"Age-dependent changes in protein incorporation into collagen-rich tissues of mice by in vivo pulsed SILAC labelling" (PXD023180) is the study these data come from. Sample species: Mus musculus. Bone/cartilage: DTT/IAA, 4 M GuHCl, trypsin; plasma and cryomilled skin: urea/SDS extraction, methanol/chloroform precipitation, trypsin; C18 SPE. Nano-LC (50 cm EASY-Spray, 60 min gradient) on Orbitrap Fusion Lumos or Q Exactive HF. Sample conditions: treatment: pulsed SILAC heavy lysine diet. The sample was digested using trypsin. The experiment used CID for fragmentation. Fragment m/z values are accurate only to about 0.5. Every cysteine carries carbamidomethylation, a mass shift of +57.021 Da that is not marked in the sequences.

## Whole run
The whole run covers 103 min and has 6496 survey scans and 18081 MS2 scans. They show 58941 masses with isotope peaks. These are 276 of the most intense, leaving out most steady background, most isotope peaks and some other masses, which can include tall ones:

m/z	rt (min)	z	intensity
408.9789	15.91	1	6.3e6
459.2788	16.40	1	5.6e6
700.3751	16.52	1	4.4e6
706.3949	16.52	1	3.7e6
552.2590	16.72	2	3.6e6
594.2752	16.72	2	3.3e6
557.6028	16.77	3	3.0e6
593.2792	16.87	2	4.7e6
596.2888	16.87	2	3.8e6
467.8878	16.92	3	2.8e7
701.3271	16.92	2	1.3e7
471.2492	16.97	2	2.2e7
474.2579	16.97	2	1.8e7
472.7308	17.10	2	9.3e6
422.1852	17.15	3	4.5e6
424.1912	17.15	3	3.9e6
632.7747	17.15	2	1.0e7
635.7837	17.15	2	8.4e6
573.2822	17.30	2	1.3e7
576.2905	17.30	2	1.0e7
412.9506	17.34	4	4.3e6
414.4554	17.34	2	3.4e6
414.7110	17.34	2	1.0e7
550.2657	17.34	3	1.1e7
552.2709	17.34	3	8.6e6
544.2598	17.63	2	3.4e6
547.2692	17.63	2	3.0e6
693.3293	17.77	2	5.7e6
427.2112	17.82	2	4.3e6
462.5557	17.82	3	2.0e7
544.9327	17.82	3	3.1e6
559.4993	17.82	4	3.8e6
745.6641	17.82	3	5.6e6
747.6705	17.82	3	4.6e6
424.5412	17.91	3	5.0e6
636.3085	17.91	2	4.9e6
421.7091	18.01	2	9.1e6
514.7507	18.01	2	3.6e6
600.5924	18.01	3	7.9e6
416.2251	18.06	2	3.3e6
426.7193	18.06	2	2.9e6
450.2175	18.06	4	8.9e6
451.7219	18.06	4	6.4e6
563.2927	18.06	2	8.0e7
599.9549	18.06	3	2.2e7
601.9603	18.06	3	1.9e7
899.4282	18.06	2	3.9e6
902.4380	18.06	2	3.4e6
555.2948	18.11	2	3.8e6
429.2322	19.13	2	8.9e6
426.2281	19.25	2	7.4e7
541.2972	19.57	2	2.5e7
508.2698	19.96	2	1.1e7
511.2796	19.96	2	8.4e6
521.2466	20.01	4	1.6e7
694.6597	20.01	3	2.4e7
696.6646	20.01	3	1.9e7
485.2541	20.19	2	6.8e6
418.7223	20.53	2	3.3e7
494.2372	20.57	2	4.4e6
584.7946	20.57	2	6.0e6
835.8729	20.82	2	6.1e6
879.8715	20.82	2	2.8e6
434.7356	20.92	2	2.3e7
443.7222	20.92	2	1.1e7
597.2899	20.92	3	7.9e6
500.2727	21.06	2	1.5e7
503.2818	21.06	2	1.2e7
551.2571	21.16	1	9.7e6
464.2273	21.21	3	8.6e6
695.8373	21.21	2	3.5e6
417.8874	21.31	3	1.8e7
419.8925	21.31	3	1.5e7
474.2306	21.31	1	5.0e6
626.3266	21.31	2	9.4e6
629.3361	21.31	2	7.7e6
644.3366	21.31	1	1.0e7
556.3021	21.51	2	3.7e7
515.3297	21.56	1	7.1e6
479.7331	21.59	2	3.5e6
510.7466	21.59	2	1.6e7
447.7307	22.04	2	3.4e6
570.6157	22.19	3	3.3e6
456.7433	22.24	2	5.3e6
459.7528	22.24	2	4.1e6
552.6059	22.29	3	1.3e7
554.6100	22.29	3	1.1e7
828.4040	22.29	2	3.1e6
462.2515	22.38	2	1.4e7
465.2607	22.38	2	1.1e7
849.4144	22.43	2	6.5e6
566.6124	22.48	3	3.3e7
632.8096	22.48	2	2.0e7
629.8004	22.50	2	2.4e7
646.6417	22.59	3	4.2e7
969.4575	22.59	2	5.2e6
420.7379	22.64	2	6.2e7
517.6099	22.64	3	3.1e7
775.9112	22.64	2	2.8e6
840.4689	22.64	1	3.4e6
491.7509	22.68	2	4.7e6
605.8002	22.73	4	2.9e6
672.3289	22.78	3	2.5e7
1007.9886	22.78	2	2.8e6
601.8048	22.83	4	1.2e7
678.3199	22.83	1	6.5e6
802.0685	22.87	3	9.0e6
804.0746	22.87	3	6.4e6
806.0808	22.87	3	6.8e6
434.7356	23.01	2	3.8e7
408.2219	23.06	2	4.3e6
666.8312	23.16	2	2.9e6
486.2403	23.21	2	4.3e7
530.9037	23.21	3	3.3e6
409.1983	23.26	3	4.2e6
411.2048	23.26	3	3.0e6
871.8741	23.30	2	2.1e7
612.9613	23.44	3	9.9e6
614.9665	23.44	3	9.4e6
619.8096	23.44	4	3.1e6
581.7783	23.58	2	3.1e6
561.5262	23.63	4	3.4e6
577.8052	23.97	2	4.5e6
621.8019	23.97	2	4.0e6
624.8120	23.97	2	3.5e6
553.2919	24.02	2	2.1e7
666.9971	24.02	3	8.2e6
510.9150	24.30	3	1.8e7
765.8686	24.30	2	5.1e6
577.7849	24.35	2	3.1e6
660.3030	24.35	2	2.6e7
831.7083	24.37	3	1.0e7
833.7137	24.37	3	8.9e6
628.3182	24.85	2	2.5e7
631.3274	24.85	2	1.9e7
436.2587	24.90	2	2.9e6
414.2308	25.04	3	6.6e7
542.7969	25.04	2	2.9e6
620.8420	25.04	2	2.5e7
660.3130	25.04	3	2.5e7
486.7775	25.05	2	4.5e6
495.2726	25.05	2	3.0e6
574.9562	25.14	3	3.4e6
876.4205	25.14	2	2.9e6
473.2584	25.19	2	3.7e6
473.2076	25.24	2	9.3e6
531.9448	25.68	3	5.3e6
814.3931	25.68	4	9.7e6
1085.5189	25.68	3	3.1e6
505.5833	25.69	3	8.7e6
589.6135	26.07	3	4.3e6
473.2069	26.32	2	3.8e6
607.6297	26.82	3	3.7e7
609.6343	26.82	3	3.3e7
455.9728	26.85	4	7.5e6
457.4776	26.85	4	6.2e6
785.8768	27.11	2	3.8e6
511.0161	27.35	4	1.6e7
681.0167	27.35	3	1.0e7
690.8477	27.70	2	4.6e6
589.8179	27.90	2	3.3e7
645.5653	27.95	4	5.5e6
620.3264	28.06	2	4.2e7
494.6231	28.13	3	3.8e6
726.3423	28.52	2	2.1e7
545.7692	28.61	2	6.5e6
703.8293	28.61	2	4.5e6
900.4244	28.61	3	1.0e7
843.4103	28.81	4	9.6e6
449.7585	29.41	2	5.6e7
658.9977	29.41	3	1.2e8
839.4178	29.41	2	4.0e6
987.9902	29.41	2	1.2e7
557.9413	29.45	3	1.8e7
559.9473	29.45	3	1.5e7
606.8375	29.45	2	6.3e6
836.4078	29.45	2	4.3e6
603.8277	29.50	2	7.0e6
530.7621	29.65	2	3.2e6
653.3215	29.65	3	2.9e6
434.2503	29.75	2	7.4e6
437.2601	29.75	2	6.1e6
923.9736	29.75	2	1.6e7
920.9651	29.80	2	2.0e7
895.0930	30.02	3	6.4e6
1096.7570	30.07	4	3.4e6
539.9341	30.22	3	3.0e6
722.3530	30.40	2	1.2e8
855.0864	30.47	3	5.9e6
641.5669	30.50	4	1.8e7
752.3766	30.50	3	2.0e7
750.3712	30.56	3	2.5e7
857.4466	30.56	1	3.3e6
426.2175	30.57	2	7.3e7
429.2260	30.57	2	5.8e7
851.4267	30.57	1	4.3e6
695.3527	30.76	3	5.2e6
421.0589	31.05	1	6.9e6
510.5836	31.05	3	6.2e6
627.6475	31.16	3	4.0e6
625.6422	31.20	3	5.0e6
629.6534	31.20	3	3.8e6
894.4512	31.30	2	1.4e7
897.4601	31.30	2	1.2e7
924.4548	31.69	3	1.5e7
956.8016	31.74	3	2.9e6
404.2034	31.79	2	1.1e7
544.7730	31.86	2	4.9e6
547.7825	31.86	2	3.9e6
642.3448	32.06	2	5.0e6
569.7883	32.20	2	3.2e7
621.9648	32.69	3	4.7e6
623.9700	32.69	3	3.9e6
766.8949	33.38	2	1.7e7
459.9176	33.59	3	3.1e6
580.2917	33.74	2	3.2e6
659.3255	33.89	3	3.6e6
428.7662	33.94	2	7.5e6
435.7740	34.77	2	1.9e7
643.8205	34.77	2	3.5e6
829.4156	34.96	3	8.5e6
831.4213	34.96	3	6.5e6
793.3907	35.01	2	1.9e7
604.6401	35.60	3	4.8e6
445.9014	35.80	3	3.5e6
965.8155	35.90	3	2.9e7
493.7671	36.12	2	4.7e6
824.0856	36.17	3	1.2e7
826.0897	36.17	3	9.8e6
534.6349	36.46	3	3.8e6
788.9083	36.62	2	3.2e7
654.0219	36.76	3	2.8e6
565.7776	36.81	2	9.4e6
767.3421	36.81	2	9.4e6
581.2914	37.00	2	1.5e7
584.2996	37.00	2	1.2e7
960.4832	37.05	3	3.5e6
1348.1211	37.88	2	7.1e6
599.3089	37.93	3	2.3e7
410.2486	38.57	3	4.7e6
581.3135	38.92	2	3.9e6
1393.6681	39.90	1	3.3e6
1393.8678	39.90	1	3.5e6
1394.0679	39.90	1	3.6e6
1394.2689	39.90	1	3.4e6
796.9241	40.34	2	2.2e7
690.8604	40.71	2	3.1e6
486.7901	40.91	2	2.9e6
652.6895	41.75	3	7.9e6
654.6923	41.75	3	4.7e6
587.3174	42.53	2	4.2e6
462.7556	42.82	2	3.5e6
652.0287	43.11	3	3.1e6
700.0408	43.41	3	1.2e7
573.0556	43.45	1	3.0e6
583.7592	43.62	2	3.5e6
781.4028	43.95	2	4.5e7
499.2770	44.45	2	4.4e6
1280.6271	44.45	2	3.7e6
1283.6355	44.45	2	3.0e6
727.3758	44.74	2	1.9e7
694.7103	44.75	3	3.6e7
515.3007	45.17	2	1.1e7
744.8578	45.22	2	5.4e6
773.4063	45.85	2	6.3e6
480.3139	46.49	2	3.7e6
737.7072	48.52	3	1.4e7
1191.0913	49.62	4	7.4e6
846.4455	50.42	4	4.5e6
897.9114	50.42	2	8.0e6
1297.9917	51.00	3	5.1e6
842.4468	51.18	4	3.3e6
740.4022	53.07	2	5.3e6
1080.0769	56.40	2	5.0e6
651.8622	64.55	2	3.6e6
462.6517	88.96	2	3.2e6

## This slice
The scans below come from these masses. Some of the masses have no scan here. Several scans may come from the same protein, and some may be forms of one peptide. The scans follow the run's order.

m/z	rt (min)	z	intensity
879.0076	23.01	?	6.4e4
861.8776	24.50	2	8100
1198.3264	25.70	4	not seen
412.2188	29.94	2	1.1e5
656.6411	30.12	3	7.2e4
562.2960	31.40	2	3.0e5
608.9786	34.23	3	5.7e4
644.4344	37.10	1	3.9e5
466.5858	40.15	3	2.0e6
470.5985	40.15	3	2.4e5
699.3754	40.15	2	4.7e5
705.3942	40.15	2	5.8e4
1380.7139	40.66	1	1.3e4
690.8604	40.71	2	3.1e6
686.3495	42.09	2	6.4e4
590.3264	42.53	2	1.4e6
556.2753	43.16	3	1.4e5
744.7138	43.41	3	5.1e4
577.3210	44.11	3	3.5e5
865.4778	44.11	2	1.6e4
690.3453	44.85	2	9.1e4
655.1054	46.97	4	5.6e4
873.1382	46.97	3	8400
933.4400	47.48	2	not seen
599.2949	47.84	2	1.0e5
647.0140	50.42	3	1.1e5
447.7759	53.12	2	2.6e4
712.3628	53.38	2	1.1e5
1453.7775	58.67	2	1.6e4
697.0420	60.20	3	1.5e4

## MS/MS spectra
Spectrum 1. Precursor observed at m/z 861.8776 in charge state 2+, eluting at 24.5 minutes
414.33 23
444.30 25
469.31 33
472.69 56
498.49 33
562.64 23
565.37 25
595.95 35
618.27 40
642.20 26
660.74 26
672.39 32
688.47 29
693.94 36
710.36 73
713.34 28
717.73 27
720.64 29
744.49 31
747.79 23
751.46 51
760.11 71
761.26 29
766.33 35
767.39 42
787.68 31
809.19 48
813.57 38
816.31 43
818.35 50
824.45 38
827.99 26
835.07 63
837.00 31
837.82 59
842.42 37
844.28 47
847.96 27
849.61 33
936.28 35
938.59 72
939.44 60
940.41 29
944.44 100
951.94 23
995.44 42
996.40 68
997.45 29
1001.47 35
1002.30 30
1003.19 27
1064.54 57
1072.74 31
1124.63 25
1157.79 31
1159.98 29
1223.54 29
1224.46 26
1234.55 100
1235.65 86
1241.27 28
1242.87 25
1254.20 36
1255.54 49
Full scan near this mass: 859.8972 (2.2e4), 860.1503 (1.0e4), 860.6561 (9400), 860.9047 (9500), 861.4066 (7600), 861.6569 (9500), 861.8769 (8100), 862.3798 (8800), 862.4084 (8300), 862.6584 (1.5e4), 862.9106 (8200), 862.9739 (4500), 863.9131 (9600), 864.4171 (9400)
Assigned peaks: none
Sequences that fit: unknown

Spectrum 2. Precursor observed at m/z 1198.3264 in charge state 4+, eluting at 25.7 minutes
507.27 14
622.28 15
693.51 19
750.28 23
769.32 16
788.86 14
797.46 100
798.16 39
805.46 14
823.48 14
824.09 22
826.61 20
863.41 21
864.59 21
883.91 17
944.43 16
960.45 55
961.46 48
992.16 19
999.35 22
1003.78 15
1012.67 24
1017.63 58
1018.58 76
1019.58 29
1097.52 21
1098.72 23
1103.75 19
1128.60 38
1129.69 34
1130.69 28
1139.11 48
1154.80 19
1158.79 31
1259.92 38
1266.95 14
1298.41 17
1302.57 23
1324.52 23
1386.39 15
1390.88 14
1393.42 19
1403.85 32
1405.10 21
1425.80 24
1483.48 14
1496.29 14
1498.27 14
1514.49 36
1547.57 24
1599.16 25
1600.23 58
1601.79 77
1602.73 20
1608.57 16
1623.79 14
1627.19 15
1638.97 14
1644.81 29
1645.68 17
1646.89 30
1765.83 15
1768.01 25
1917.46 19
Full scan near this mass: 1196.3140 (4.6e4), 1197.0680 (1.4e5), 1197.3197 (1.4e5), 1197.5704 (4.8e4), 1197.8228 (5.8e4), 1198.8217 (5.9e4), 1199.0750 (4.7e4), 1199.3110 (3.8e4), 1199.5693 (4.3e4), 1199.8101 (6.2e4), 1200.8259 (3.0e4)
Assigned peaks: none
Sequences that fit: unidentified

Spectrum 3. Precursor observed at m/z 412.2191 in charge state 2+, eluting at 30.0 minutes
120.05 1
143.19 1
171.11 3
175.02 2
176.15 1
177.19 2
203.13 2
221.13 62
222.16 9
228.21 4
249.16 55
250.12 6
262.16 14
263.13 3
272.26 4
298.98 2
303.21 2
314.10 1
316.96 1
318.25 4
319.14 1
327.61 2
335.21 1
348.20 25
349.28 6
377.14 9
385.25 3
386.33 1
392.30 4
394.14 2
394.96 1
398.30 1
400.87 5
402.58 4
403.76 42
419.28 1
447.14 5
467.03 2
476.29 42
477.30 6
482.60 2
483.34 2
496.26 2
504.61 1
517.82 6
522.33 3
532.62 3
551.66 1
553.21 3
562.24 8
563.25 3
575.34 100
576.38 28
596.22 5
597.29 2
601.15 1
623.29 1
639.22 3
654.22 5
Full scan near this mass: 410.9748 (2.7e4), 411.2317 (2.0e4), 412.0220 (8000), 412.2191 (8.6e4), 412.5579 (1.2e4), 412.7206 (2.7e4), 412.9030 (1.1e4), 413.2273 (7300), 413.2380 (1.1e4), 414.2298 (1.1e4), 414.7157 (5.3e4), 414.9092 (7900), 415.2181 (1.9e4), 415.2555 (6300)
Assigned peaks:
y2 262.16
y3 377.14
y4 476.29
y5 575.34
b2 249.16
b3 348.20
b5 562.24
a2 221.13
y4 M+1 477.30
b5 M+1 563.25
y5 M+1 576.38
Sequences that fit: {"TFVVDSR": "secure, 99%"}
Protein: Desmoglein-1-alpha (Dsg1a, Q61495) (or a close relative)

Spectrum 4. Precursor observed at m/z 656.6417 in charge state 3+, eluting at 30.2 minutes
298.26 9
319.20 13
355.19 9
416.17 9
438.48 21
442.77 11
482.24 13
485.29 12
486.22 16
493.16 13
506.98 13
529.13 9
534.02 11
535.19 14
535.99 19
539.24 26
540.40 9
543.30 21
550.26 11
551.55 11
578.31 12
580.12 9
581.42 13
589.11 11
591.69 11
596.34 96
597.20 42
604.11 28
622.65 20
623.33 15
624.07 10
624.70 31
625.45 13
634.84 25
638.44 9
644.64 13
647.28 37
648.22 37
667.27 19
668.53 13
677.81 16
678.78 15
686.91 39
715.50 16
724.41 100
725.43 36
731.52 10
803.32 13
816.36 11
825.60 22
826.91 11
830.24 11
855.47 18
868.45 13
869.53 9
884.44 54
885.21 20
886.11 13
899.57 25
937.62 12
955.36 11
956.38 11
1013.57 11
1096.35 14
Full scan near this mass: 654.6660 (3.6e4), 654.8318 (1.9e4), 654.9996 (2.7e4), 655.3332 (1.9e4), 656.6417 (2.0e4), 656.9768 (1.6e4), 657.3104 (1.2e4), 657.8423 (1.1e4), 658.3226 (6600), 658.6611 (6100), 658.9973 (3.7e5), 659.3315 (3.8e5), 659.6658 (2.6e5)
Assigned peaks:
y3 319.20
y4 482.24
y5 539.24
y6 596.34
y7 667.27
y8 724.41
y9 884.44
y9^2 442.77
y10 955.36
y11^2 506.98
y12^2 535.19
y18^2 826.91
y19^2 855.47
b11 899.57
b13 1013.57
b17^2 686.91
b18^2 715.50
b20^2 825.60
y6-H2O 578.31
b6-H2O 355.19
b14-H2O^2 534.02
y5 M+1 540.40
y6 M+1 597.20
y8 M+1 725.43
Sequences that fit: {"SGGGGGGRISLGGACGAGGYGSR": "secure, 99%"}
Protein: Keratin, type II cytoskeletal 5 (Krt5, Q922U2) (or a close relative)

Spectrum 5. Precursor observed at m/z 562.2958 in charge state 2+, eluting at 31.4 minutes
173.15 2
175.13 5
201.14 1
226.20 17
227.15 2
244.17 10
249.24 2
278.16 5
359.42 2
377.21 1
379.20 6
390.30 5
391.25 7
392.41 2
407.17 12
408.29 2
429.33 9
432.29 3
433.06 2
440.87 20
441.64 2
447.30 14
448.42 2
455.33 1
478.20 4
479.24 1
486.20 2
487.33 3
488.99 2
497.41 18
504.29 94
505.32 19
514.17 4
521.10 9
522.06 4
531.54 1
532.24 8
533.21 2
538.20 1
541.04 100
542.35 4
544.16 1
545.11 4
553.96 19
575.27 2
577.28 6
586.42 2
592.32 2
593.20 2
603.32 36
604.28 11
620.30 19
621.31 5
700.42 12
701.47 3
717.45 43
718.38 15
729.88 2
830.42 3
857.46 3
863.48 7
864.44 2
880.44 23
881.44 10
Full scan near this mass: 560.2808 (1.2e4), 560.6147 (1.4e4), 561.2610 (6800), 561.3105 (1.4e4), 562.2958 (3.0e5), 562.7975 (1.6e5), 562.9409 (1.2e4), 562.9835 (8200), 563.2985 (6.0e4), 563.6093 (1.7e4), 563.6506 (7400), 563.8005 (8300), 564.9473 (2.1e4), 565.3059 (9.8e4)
Assigned peaks:
y1 175.13
y3 390.30
y4 447.30
y5 504.29
y6 603.32
y7 717.45
y8 880.44
y8^2 440.87
y9^2 497.41
b2 244.17
b3 407.17
b4 521.10
b5 620.30
y4-H2O 429.33
y5-NH3 487.33
y7-NH3 700.42
y8-NH3 863.48
b2-H2O 226.20
a3 379.20
a5 592.32
b3 M+1 408.29
y4 M+1 448.42
y5 M+1 505.32
b4 M+1 522.06
y6 M+1 604.28
b5 M+1 621.31
y7-NH3 M+1 701.47
y7 M+1 718.38
y8-NH3 M+1 864.44
y8 M+1 881.44
Sequences that fit: {"(+43.01)-SLYNVGGSKR": "probable, 90%"}
Protein: Keratin, type II cytoskeletal 5 (Krt5, Q922U2) (or a close relative)

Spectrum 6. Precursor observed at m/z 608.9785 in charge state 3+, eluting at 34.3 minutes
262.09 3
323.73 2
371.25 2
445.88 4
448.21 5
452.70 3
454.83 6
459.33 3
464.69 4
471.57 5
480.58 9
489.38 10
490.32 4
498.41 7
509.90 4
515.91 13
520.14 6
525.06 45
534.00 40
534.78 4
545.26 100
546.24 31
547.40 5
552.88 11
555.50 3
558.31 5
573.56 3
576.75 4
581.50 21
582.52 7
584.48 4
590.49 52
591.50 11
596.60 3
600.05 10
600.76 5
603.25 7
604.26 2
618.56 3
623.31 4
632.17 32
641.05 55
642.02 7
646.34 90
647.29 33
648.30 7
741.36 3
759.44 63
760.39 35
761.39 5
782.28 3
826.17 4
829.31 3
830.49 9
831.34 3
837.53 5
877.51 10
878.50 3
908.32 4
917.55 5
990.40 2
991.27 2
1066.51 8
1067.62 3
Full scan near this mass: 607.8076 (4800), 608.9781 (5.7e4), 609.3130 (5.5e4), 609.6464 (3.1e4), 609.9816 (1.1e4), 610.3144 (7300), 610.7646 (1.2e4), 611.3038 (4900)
Assigned peaks:
y2 262.09
y4 448.21
y5 545.26
y6 646.34
y6^2 323.73
y7 759.44
y8 830.49
y9 917.55
y9^2 459.33
b9 837.53
b10^2 454.83
b11^2 498.41
b12 1066.51
b12^2 534.00
b13^2 590.49
b14^2 641.05
b11-H2O^2 489.38
b13-H2O^2 581.50
y5 M+1 546.24
y6 M+1 647.29
y7 M+1 760.39
y8 M+1 831.34
b12 M+1 1067.62
Sequences that fit: {"SGGSRSFSAASAITPSVSR": "secure, 99%"}
Protein: Keratin, type II cytoskeletal 5 (Krt5, Q922U2) (or a close relative)

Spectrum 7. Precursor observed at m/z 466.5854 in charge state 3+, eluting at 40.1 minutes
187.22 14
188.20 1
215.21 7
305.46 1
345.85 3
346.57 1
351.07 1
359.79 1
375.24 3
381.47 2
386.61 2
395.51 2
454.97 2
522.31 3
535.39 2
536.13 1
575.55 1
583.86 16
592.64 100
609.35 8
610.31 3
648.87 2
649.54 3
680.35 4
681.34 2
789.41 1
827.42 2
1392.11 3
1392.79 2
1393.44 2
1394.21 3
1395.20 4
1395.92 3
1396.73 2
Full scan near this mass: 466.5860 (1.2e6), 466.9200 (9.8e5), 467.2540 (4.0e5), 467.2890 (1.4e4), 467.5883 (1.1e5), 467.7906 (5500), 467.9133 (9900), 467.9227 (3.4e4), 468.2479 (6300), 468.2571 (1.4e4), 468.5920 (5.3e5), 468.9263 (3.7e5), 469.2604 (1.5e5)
Assigned peaks:
y3 375.24
y4 522.31
y5 609.35
y6 680.35
y7 827.42
y9^2 535.39
y10^2 592.64
y11^2 648.87
b2 215.21
b7 789.41
a2 187.22
y5 M+1 610.31
y6 M+1 681.34
Sequences that fit: {"TLNNKFASFIDK": "secure, 99%"}
Protein: Keratin, type II cytoskeletal 5 (Krt5, Q922U2) (or a close relative)

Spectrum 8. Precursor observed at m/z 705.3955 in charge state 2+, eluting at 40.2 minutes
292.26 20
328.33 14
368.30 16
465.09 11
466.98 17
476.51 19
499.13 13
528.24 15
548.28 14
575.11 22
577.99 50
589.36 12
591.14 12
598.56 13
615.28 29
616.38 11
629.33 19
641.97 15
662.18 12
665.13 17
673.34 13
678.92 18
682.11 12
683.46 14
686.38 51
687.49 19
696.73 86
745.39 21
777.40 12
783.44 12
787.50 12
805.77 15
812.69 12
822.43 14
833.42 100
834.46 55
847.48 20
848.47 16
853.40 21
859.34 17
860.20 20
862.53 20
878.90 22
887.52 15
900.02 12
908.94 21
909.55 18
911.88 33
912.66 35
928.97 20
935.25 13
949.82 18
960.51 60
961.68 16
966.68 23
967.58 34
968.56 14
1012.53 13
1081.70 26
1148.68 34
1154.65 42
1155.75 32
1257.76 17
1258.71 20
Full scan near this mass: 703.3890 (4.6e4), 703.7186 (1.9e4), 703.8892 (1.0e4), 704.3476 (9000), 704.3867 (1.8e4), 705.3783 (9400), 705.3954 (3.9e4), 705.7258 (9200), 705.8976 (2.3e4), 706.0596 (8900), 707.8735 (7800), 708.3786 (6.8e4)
Assigned peaks:
y4 528.24
y5 615.28
y6 686.38
y7 833.42
y8 967.58
y9 1081.70
y10^2 598.56
b11 1257.76
b7-H2O 777.40
b9-NH3 1012.53
parent-H2O^2 696.73
y5 M+1 616.38
y6 M+1 687.49
y7 M+1 834.46
y8 M+1 968.56
Sequences that fit: {"TLNNK(+6.02)FASFIDK(+6.02)": "secure, 99%"}
Protein: Keratin, type II cytoskeletal 5 (Krt5, Q922U2) (or a close relative)

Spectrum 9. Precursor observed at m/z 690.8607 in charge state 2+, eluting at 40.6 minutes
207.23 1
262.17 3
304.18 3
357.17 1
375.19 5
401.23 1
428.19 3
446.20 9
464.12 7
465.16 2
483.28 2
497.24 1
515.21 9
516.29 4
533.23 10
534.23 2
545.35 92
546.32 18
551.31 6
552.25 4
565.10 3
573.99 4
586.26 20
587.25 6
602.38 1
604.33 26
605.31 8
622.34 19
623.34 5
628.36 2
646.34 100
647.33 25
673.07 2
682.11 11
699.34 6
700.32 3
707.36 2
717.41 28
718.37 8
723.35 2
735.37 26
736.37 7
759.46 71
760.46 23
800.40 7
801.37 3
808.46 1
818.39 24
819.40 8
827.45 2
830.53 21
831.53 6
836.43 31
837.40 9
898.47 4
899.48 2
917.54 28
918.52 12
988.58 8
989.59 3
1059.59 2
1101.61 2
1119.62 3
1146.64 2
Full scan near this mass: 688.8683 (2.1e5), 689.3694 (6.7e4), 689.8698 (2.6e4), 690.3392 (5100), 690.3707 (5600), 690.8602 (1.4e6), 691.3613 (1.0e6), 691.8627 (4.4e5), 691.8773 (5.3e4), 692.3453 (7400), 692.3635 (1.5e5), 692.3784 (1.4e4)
Compared with scan 6, this peptide measures about 444.21 Da lighter. The peaks in common include that scan's y2, y5, y6, y7, y8 and y9. Shifted by that mass: that scan's b12 to 622.34 (b7 here).
Assigned peaks:
y2 262.17
y5 545.35
y6 646.34
y7 759.46
y8 830.53
y9 917.54
y10 988.58
y11 1059.59
y12 1146.64
y12^2 573.99
b5 464.12
b6 551.31
b7 622.34
b8 735.37
b9 836.43
b12 1119.62
y6-H2O 628.36
b3-H2O 304.18
b4-H2O 375.19
b5-H2O 446.20
b6-H2O 533.23
b7-H2O 604.33
b8-H2O 717.41
b9-H2O 818.39
b12-H2O 1101.61
parent-H2O^2 682.11
b5 M+1 465.16
y5 M+1 546.32
b7 M+1 623.34
y6 M+1 647.33
b8-H2O M+1 718.37
b8 M+1 736.37
y7 M+1 760.46
b9-H2O M+1 819.40
y8 M+1 831.53
b9 M+1 837.40
y9 M+1 918.52
y10 M+1 989.59
Sequences that fit: {"SFSAASAITPSVSR": "secure, 99%"}
Protein: Keratin, type II cytoskeletal 5 (Krt5, Q922U2) (or a close relative)

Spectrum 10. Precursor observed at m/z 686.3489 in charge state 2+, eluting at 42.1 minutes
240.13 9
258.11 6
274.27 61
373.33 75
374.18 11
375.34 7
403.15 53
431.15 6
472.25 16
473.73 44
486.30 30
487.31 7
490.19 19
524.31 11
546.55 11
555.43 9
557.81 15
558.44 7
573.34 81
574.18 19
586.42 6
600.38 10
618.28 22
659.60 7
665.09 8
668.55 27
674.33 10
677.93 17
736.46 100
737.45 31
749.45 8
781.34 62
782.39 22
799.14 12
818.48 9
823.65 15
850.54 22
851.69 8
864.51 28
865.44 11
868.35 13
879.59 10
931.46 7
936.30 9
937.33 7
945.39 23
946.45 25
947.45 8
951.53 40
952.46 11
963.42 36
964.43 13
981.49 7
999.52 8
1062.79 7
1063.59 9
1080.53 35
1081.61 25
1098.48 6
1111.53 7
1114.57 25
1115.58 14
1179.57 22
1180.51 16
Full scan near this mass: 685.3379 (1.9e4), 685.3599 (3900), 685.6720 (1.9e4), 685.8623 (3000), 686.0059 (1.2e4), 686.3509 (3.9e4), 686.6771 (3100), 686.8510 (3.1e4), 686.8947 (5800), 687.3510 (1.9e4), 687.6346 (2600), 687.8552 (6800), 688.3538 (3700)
Assigned peaks:
y2 274.27
y3 373.33
y4 486.30
y5 573.34
y6 736.46
y7 864.51
y8 951.53
y9 1114.57
y9^2 557.81
b2 258.11
b8 999.52
b9 1098.48
b2-H2O 240.13
b3-H2O 403.15
b4-H2O 490.19
b5-H2O 618.28
b6-H2O 781.34
b7-H2O 868.35
b8-H2O 981.49
b9-H2O 1080.53
b10-H2O 1179.57
y3 M+1 374.18
y4 M+1 487.31
y5 M+1 574.18
y6 M+1 737.45
b6-H2O M+1 782.39
y7 M+1 865.44
y8 M+1 952.46
b9-H2O M+1 1081.61
y9 M+1 1115.58
b10-H2O M+1 1180.51
Sequences that fit: {"EQYSQYSLVVR": "secure, 99%"}
Protein: Desmoglein-1-alpha (Dsg1a, Q61495) (or a close relative)

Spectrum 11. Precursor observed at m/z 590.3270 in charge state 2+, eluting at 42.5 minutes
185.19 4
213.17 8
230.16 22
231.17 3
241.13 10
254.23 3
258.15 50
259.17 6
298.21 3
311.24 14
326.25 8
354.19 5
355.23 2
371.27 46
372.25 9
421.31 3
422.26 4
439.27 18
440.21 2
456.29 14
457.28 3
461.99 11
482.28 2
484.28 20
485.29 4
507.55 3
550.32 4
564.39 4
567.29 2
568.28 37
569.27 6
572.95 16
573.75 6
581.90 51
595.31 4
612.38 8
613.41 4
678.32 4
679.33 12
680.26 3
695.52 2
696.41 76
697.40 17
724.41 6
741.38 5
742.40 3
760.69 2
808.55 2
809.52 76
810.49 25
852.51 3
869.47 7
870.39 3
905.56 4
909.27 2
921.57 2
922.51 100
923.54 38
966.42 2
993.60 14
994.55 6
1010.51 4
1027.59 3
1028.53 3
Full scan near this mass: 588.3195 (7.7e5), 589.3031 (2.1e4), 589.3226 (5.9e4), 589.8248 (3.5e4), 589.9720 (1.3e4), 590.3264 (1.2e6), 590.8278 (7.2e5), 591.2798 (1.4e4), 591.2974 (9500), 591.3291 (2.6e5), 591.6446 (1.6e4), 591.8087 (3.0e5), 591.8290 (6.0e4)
Assigned peaks:
y2 254.23
y3 311.24
y4 439.27
y5 568.28
y6 696.41
y7 809.52
y8 922.51
y8^2 461.99
y9 993.60
b2 258.15
b3 371.27
b4 484.28
b5 612.38
b6 741.38
b7 869.47
b9 1027.59
y4-H2O 421.31
y4-NH3 422.26
y5-H2O 550.32
y6-H2O 678.32
y6-NH3 679.33
y8-NH3 905.56
b2-NH3 241.13
b5-NH3 595.31
b6-NH3 724.41
b7-NH3 852.51
b9-NH3 1010.51
a2 230.16
a4 456.29
b3 M+1 372.25
y4 M+1 440.21
b4 M+1 485.29
y5 M+1 569.27
b5 M+1 613.41
y6-NH3 M+1 680.26
y6 M+1 697.40
b6 M+1 742.40
y7 M+1 810.49
b7 M+1 870.39
y8 M+1 923.54
y9 M+1 994.55
b9 M+1 1028.53
Sequences that fit: {"WALLQEQGTK(+6.02)": "secure, 99%"}
Protein: Keratin, type II cytoskeletal 5 (Krt5, Q922U2) (or a close relative)

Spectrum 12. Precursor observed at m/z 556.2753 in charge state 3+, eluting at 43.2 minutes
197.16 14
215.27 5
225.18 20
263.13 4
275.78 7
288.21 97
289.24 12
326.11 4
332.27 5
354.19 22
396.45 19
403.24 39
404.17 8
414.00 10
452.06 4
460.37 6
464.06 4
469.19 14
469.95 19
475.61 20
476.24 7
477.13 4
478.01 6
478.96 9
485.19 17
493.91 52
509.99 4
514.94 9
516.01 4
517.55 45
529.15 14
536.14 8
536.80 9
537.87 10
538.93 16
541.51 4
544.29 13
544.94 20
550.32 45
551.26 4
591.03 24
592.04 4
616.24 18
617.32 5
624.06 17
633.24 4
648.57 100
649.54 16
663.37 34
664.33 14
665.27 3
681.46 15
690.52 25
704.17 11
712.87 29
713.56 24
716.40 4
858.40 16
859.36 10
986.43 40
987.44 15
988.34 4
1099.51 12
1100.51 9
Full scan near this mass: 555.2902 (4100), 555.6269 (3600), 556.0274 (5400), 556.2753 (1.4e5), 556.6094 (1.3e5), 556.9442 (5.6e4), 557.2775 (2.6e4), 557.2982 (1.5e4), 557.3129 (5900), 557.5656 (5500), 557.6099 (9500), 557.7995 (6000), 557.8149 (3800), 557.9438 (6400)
Assigned peaks:
y2 288.21
y3 403.24
y4 550.32
y4^2 275.78
y5 663.37
y5^2 332.27
y6^2 396.45
y7^2 460.37
y8^2 517.55
y9^2 591.03
y10^2 648.57
y11^2 712.87
b11^2 690.52
b2-H2O 225.18
b3-H2O 354.19
b4-H2O 469.19
b5-H2O 616.24
b7-H2O 858.40
b8-H2O 986.43
b8-H2O^2 493.91
b9-H2O 1099.51
b11-H2O^2 681.46
a2 215.27
y3 M+1 404.17
y4 M+1 551.26
b5-H2O M+1 617.32
y5 M+1 664.33
b7-H2O M+1 859.36
b8-H2O M+1 987.44
b9-H2O M+1 1100.51
Sequences that fit: {"ELEDM(+15.99)NQKLFDLR": "secure, 99%"}
Protein: Troponin I, fast skeletal muscle (Tnni2, P13412)

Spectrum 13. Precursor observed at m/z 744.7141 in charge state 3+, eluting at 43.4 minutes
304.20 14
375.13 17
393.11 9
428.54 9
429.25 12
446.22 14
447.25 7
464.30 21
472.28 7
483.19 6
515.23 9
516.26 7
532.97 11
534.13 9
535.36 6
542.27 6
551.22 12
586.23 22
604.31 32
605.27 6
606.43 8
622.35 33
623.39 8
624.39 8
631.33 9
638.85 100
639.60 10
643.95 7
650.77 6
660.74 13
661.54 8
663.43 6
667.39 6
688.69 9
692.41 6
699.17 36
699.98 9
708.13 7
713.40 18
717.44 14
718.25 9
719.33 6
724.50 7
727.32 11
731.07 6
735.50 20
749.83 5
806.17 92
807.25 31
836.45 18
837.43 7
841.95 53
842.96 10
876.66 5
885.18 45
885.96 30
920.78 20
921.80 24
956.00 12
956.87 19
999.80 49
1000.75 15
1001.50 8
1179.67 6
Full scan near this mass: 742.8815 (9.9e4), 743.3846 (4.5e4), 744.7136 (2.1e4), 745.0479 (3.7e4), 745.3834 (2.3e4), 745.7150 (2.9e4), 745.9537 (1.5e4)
Relative to scan 9, the neutral mass is about 851.41 Da heavier. Shared peaks include that scan's b5, b6, b7, b8 and b9. Shifted by that mass, divided by the ion's charge: that scan's y12^2 to 999.80 (y20^2 here).
Assigned peaks:
y13^2 699.17
y15^2 806.17
y17^2 885.18
y18^2 920.78
y19^2 956.00
y20^2 999.80
b4 393.11
b5 464.30
b6 551.22
b7 622.35
b8 735.50
b9 836.45
b3-H2O 304.20
b4-H2O 375.13
b5-H2O 446.22
b8-H2O 717.44
b7 M+1 623.39
b9 M+1 837.43
Sequences that fit: {"SFSAASAITPSVSRTSFSSVSR": "secure, 99%"}
Protein: Keratin, type II cytoskeletal 5 (Krt5, Q922U2) (or a close relative)

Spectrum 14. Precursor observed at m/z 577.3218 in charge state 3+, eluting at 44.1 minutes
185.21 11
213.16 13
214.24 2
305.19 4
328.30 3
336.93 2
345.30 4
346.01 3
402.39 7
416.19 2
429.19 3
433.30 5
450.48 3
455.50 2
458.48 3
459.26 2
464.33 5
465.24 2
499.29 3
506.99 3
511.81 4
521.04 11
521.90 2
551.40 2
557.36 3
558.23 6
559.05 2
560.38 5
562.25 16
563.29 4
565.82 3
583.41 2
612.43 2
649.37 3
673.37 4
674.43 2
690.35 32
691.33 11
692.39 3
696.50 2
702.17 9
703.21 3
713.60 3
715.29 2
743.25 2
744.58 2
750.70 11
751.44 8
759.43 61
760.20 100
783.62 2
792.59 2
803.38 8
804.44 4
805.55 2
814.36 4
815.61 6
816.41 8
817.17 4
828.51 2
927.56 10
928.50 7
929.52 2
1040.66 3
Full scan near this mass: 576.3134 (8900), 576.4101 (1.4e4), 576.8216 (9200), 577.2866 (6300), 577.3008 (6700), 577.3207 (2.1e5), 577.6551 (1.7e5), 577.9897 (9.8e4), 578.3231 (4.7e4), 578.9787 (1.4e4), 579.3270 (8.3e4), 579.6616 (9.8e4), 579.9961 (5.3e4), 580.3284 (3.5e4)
Assigned peaks:
y3 305.19
y4 433.30
y5 562.25
y6 690.35
y7 803.38
y7^2 402.39
y12^2 702.17
y13^2 759.43
b2 213.16
b3 328.30
b4 429.19
b5 557.36
b7 814.36
b8 927.56
b8^2 464.33
b9 1040.66
b9^2 521.04
b11^2 649.37
b12^2 713.60
y6-NH3 673.37
b9-H2O^2 511.81
a2 185.21
y13-H2O^2 or y13-NH3^2 750.70
y5 M+1 563.29
y6-NH3 M+1 674.43
y6 M+1 691.33
y7 M+1 804.44
b8 M+1 928.50
Sequences that fit: {"VLDTKWALLQEQGTK": "secure, 99%"}
Protein: Keratin, type II cytoskeletal 5 (Krt5, Q922U2) (or a close relative)

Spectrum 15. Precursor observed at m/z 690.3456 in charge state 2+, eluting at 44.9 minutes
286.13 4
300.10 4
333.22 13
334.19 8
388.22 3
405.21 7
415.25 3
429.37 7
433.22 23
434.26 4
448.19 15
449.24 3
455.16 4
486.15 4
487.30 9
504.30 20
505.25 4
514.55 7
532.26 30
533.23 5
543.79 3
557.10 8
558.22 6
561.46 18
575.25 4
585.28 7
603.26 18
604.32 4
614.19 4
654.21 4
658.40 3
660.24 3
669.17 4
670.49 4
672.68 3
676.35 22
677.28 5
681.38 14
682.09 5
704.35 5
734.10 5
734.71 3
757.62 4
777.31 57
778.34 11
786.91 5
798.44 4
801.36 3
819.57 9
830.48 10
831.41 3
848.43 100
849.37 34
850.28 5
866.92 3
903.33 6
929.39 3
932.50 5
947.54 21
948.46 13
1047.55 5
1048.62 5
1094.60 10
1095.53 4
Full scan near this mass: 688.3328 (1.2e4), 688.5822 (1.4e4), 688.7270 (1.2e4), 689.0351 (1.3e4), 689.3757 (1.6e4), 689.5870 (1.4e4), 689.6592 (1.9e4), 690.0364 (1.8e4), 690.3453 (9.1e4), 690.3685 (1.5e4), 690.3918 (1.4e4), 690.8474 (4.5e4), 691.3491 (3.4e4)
Assigned peaks:
y3 333.22
y4 448.19
y5 561.46
y6 676.35
y7 777.31
y8 848.43
y9 947.54
y10 1094.60
b3 286.13
b4 433.22
b5 532.26
b6 603.26
b7 704.35
b9 932.50
b10 1047.55
y6-H2O 658.40
y8-H2O 830.48
y9-H2O 929.39
b4-H2O 415.25
b6-H2O 585.28
b8-H2O 801.36
a4 405.21
a5 504.30
parent-H2O^2 681.38
b4 M+1 434.26
y4 M+1 449.24
b5 M+1 533.23
b6 M+1 604.32
y6 M+1 677.28
y7 M+1 778.34
y8 M+1 849.37
y9 M+1 948.46
y10 M+1 1095.53
Sequences that fit: {"VGEFVATDLDTGR": "secure, 99%"}
Protein: Desmoglein-1-alpha (Dsg1a, Q61495) (or a close relative)

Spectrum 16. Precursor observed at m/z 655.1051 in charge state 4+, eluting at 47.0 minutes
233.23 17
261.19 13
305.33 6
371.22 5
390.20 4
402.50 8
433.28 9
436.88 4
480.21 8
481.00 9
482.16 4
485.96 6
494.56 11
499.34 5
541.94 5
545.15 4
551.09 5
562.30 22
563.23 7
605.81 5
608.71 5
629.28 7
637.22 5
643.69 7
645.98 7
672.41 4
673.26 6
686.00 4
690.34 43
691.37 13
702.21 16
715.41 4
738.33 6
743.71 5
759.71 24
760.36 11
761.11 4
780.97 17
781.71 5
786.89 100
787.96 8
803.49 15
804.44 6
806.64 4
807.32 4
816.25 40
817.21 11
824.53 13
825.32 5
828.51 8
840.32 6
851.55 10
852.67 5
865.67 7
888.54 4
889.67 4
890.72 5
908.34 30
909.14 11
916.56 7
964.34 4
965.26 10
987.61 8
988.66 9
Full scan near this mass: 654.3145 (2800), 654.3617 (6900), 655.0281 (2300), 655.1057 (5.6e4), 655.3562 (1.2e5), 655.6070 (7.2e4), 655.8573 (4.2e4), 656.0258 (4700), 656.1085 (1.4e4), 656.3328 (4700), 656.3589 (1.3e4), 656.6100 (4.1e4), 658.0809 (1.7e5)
Relative to scan 14, the neutral mass is about 887.45 Da heavier. The peaks in common include scan 14's y3, y4, y5, y6, y7, y7^2, y12^2 and y13^2. Shifted by that mass, divided by the ion's charge: that scan's b8^2 to 908.34 (b15^2 here).
Assigned peaks:
y3 305.33
y4 433.28
y5 562.30
y6 690.34
y7 803.49
y7^2 402.50
y8 916.56
y9 987.61
y12^2 702.21
y13^2 759.71
y15^2 865.67
y20^3 786.89
b2 261.19
b3 390.20
b6 760.36
b7 888.54
b14^2 851.55
b15^2 908.34
y6-H2O 672.41
b5-NH3 629.28
a2 233.23
b8^2 or y9^2 494.56
y14^2 or b13^2 816.25
b21^3 or y21^3 824.53
y5 M+1 563.23
y6 M+1 691.37
y7 M+1 804.44
Sequences that fit: {"FLEQQNKVLDTKWALLQEQGTK": "secure, 99%"}
Protein: Keratin, type II cytoskeletal 5 (Krt5, Q922U2) (or a close relative)

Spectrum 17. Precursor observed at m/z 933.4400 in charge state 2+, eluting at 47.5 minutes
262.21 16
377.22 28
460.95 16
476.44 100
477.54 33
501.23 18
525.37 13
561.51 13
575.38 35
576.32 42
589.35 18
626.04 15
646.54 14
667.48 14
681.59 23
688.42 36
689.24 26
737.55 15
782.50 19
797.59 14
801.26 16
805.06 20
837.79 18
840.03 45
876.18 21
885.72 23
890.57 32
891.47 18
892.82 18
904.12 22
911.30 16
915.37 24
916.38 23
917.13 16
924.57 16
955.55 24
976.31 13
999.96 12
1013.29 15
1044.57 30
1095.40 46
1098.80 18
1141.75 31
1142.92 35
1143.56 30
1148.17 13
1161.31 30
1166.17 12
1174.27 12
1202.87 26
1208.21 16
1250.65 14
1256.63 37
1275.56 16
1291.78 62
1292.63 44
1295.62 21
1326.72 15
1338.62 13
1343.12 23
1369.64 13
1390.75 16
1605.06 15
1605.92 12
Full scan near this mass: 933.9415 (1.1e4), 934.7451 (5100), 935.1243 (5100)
Assigned peaks:
y2 262.21
y3 377.22
y4 476.44
y5 575.38
y6 688.42
y8 915.37
y9 1044.57
y10 1141.75
y12 1369.64
b11 1291.78
b12 1390.75
parent-H2O^2 924.57
y4 M+1 477.54
b11 M+1 1292.63
Sequences that fit: {"YEM(+15.99)GNNPENLLVVDSR": "secure, 99%"}
Protein: Desmoglein-1-alpha (Dsg1a, Q61495) (or a close relative)

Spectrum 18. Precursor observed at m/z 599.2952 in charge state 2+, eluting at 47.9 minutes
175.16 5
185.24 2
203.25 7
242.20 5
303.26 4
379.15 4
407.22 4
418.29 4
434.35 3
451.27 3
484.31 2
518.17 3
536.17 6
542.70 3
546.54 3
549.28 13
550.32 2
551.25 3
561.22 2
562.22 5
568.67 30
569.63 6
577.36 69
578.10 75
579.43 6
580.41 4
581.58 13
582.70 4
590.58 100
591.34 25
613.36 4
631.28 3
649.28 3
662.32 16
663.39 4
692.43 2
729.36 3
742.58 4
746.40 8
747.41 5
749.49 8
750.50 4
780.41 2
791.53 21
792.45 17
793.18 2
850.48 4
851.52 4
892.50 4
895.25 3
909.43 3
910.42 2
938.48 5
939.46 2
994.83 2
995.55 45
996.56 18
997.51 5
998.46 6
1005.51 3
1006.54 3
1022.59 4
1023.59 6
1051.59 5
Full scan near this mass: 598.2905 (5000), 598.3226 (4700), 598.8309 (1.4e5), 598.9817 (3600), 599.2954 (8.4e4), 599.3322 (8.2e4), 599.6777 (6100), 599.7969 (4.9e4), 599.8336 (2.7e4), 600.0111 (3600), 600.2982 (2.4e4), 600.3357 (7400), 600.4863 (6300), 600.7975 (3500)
Assigned peaks:
y3 303.26
y4 418.29
y5 549.28
y6 662.32
y7 791.53
y8 938.48
y9 995.55
b2 203.25
b4 407.22
b5 536.17
b6 649.28
b7 780.41
b10 1051.59
b2-H2O 185.24
b3-H2O 242.20
b5-H2O 518.17
b6-H2O 631.28
a2 175.16
a4 379.15
parent-H2O^2 590.58
y5 M+1 550.32
y6 M+1 663.39
y8 M+1 939.46
y9 M+1 996.56
Sequences that fit: {"TTGFELMDGVK": "secure, 99%"}
Protein: Desmoglein-1-alpha (Dsg1a, Q61495) (or a close relative)

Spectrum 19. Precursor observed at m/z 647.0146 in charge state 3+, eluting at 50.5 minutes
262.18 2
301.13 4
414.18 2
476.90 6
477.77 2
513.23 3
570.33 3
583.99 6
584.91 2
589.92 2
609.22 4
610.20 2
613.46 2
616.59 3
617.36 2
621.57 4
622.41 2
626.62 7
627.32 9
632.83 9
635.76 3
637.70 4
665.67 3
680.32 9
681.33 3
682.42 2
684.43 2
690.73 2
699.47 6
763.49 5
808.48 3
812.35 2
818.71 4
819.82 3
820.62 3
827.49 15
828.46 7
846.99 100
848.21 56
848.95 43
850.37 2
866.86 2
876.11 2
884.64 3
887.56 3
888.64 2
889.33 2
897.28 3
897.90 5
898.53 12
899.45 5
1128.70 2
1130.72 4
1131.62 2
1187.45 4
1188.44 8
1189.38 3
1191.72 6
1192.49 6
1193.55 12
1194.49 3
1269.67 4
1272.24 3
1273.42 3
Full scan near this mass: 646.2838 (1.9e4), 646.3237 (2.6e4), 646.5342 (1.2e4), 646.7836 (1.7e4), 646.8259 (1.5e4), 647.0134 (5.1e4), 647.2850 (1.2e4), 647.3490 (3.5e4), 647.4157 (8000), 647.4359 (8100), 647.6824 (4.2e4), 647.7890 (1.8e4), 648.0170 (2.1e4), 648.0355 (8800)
Assigned peaks:
y2 262.18
y5 609.22
y6 680.32
y7 827.49
y12^2 699.47
y13^2 763.49
b2 301.13
b3 414.18
y6 M+1 681.33
y7 M+1 828.46
Sequences that fit: {"(+43.01)-EQIKTLNNKFASFIDK": "outside chance, 35%", "another sequence or form": "favoured, 65%"}
Protein: Keratin, type II cytoskeletal 5 (Krt5, Q922U2) (or a close relative), if the peptide is right

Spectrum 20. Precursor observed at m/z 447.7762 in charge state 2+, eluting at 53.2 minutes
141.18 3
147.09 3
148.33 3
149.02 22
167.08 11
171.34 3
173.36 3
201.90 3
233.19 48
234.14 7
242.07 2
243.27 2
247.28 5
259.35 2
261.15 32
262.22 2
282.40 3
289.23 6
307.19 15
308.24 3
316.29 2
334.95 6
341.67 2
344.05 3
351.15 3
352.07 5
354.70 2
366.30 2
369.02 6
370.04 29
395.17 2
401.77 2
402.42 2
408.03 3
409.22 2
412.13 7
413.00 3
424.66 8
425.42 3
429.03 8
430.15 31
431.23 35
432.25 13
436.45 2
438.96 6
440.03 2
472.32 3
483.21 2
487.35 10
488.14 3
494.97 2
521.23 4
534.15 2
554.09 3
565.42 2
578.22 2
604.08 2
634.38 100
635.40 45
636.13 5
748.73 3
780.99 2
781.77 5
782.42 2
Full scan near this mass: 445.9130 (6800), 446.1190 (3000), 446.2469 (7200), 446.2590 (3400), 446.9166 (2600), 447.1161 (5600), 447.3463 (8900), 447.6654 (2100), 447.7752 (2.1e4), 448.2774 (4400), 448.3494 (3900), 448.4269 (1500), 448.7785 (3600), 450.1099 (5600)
Assigned peaks:
y1 147.09
y4 487.35
y5 634.38
b2 261.15
b4 521.23
a2 233.19
y5 M+1 635.40
Sequences that fit: {"LFFLQVK": "uncertain, 60%", "another sequence or form": "uncertain, 40%"}
Protein: Moesin (Msn, P26041) (or a close relative), if the peptide is right

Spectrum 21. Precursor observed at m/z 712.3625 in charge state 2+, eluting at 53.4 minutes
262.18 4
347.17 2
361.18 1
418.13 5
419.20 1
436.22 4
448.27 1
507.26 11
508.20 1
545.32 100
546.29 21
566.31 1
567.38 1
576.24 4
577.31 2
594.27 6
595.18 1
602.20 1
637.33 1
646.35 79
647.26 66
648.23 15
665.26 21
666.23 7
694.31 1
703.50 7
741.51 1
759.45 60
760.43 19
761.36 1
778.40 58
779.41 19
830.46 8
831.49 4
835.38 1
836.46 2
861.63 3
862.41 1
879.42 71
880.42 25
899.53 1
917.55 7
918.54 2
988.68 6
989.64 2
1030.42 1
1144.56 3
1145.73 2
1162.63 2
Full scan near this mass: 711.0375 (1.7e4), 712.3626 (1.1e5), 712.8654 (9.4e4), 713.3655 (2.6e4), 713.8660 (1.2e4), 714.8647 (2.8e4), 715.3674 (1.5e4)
Compared with scan 9, this peptide measures about 43.00 Da heavier. Shared peaks include that scan's y2, y5, y6, y7, y8, y9 and y10. Moved by the same mass: scan 9's b5 to 507.26, b6 to 594.27, b7 to 665.26, b8 to 778.40, b9 to 879.42.
Assigned peaks:
y2 262.18
y4 448.27
y5 545.32
y6 646.35
y7 759.45
y8 830.46
y9 917.55
y10 988.68
b4 436.22
b5 507.26
b6 594.27
b7 665.26
b8 778.40
b9 879.42
b12 1162.63
b3-H2O 347.17
b4-H2O 418.13
b6-H2O 576.24
b12-H2O 1144.56
parent-H2O^2 703.50
b4-H2O M+1 419.20
b5 M+1 508.20
y5 M+1 546.29
b6-H2O M+1 577.31
b6 M+1 595.18
b7 M+1 666.23
y7 M+1 760.43
b8 M+1 779.41
y8 M+1 831.49
b9 M+1 880.42
y9 M+1 918.54
y10 M+1 989.64
b12-H2O M+1 1145.73
Sequences that fit: {"(+43.01)-SFSAASAITPSVSR": "favoured, 80%", "another sequence or form": "outside chance, 20%"}
Protein: Keratin, type II cytoskeletal 5 (Krt5, Q922U2) (or a close relative), if the peptide is right

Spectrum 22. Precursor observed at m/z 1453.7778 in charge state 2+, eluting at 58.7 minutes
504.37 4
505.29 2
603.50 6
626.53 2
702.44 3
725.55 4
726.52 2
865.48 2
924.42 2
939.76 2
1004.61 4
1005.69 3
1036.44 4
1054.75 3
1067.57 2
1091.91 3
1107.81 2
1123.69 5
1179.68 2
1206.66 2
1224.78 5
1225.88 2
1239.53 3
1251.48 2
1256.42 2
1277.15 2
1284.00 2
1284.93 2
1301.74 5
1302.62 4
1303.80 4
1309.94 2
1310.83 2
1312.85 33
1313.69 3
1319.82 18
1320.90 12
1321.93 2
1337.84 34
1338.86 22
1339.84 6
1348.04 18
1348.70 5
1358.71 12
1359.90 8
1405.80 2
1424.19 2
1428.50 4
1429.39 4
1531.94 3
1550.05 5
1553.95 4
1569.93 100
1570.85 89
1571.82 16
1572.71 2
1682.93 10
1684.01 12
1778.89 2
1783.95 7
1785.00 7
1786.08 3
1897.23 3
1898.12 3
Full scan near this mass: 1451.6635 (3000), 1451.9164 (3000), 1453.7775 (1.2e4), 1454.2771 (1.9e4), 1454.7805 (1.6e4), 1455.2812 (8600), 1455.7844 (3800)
Assigned peaks:
y4 504.37
y5 603.50
y6 702.44
y9 1004.61
y12 1358.71
y14 1569.93
y15 1682.93
y16 1783.95
y26^2 1348.04
b8 725.55
b12 1123.69
b13 1224.78
b14 1337.84
b13-H2O 1206.66
b14-H2O 1319.82
b16-NH3 1531.94
b8 M+1 726.52
y9 M+1 1005.69
b13 M+1 1225.88
b14-H2O M+1 1320.90
b14 M+1 1338.86
y12 M+1 1359.90
y14 M+1 1570.85
y15 M+1 1684.01
y16 M+1 1785.00
Sequences that fit: {"VIAPGSSLPTSLTIPNPQETSNVVVTER": "probable, 90%"}
Protein: Desmoglein-1-alpha (Dsg1a, Q61495)

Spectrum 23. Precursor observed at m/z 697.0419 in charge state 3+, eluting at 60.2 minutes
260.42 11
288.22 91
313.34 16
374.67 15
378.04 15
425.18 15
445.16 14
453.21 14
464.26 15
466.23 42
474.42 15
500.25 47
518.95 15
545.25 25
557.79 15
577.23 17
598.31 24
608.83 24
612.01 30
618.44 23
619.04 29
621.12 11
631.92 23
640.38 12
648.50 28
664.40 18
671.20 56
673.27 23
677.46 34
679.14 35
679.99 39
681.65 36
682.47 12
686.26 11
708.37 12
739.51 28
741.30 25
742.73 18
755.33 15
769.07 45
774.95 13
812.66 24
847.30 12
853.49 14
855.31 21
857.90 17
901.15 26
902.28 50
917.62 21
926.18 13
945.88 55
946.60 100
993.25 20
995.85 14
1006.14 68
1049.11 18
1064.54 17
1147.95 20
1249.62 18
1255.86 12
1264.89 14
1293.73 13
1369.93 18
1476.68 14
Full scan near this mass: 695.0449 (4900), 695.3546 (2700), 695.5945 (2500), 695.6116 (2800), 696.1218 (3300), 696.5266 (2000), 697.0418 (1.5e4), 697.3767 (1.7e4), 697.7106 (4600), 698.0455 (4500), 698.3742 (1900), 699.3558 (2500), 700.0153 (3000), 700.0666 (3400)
Assigned peaks:
y2 288.22
y4 500.25
y7 855.31
y11 1293.73
y14^2 769.07
y15^2 812.66
y17^2 917.62
y17^3 612.01
y18^2 945.88
y19^2 995.85
b5 466.23
b15 1476.68
b13-H2O^2 608.83
y19^3 or b8-NH3 664.40
Sequences that fit: {"VVGPISGADLHGMLEIPDLR": "secure, 99%"}
Protein: Desmoglein-1-alpha (Dsg1a, Q61495)

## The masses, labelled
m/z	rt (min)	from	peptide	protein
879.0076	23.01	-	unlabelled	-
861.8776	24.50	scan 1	unlabelled	-
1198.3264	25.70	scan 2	unlabelled	-
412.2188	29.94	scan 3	TFVVDSR	Dsg1a (or a close relative)
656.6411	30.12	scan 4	SGGGGGGRISLGGACGAGGYGSR	Krt5 (or a close relative)
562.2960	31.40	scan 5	(+43.01)-SLYNVGGSKR	Krt5 (or a close relative)
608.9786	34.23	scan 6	SGGSRSFSAASAITPSVSR	Krt5 (or a close relative)
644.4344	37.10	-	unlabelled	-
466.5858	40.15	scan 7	TLNNKFASFIDK	Krt5 (or a close relative)
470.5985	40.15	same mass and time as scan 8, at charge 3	TLNNK(+6.02)FASFIDK(+6.02)	Krt5 (or a close relative)
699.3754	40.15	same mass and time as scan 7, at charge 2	TLNNKFASFIDK	Krt5 (or a close relative)
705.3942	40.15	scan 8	TLNNK(+6.02)FASFIDK(+6.02)	Krt5 (or a close relative)
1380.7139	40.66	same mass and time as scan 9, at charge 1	SFSAASAITPSVSR	Krt5 (or a close relative)
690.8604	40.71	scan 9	SFSAASAITPSVSR	Krt5 (or a close relative)
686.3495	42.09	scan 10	EQYSQYSLVVR	Dsg1a (or a close relative)
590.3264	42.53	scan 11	WALLQEQGTK(+6.02)	Krt5 (or a close relative)
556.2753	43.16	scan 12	ELEDM(+15.99)NQKLFDLR	Tnni2
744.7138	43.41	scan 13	SFSAASAITPSVSRTSFSSVSR	Krt5 (or a close relative)
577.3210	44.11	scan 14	VLDTKWALLQEQGTK	Krt5 (or a close relative)
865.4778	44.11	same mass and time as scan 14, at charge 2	VLDTKWALLQEQGTK	Krt5 (or a close relative)
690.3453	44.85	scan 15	VGEFVATDLDTGR	Dsg1a (or a close relative)
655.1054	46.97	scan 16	FLEQQNKVLDTKWALLQEQGTK	Krt5 (or a close relative)
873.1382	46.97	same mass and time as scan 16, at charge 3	FLEQQNKVLDTKWALLQEQGTK	Krt5 (or a close relative)
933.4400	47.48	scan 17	YEM(+15.99)GNNPENLLVVDSR	Dsg1a (or a close relative)
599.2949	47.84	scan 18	TTGFELMDGVK	Dsg1a (or a close relative)
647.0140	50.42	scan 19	(+43.01)-EQIKTLNNKFASFIDK (only a guess)	Krt5 (or a close relative), if the peptide is right
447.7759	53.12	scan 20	LFFLQVK (uncertain)	Msn (or a close relative), if the peptide is right
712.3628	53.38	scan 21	(+43.01)-SFSAASAITPSVSR (uncertain)	Krt5 (or a close relative), if the peptide is right
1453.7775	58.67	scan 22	VIAPGSSLPTSLTIPNPQETSNVVVTER	Dsg1a
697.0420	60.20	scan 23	VVGPISGADLHGMLEIPDLR	Dsg1a

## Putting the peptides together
- Scans 3, 10, 15, 17, 18, 22 and 23: 7 peptides of Desmoglein-1-alpha (Dsg1a, Q61495). These scans cover residues 228-238, 391-397, 404-416, 423-438, 669-679, 887-906 and 917-944 of its 1057 residues. 5 of the peptides could also come from a close relative.
- Scans 4, 5, 6, 7, 8, 9, 11, 13, 14 and 16: 9 peptides of Keratin, type II cytoskeletal 5 (Krt5, Q922U2). These scans cover residues 11-70, 168-179 and 182-203 of its 580 residues. 4 of the peptides could also come from a close relative. Scans 19 and 21 may belong here too.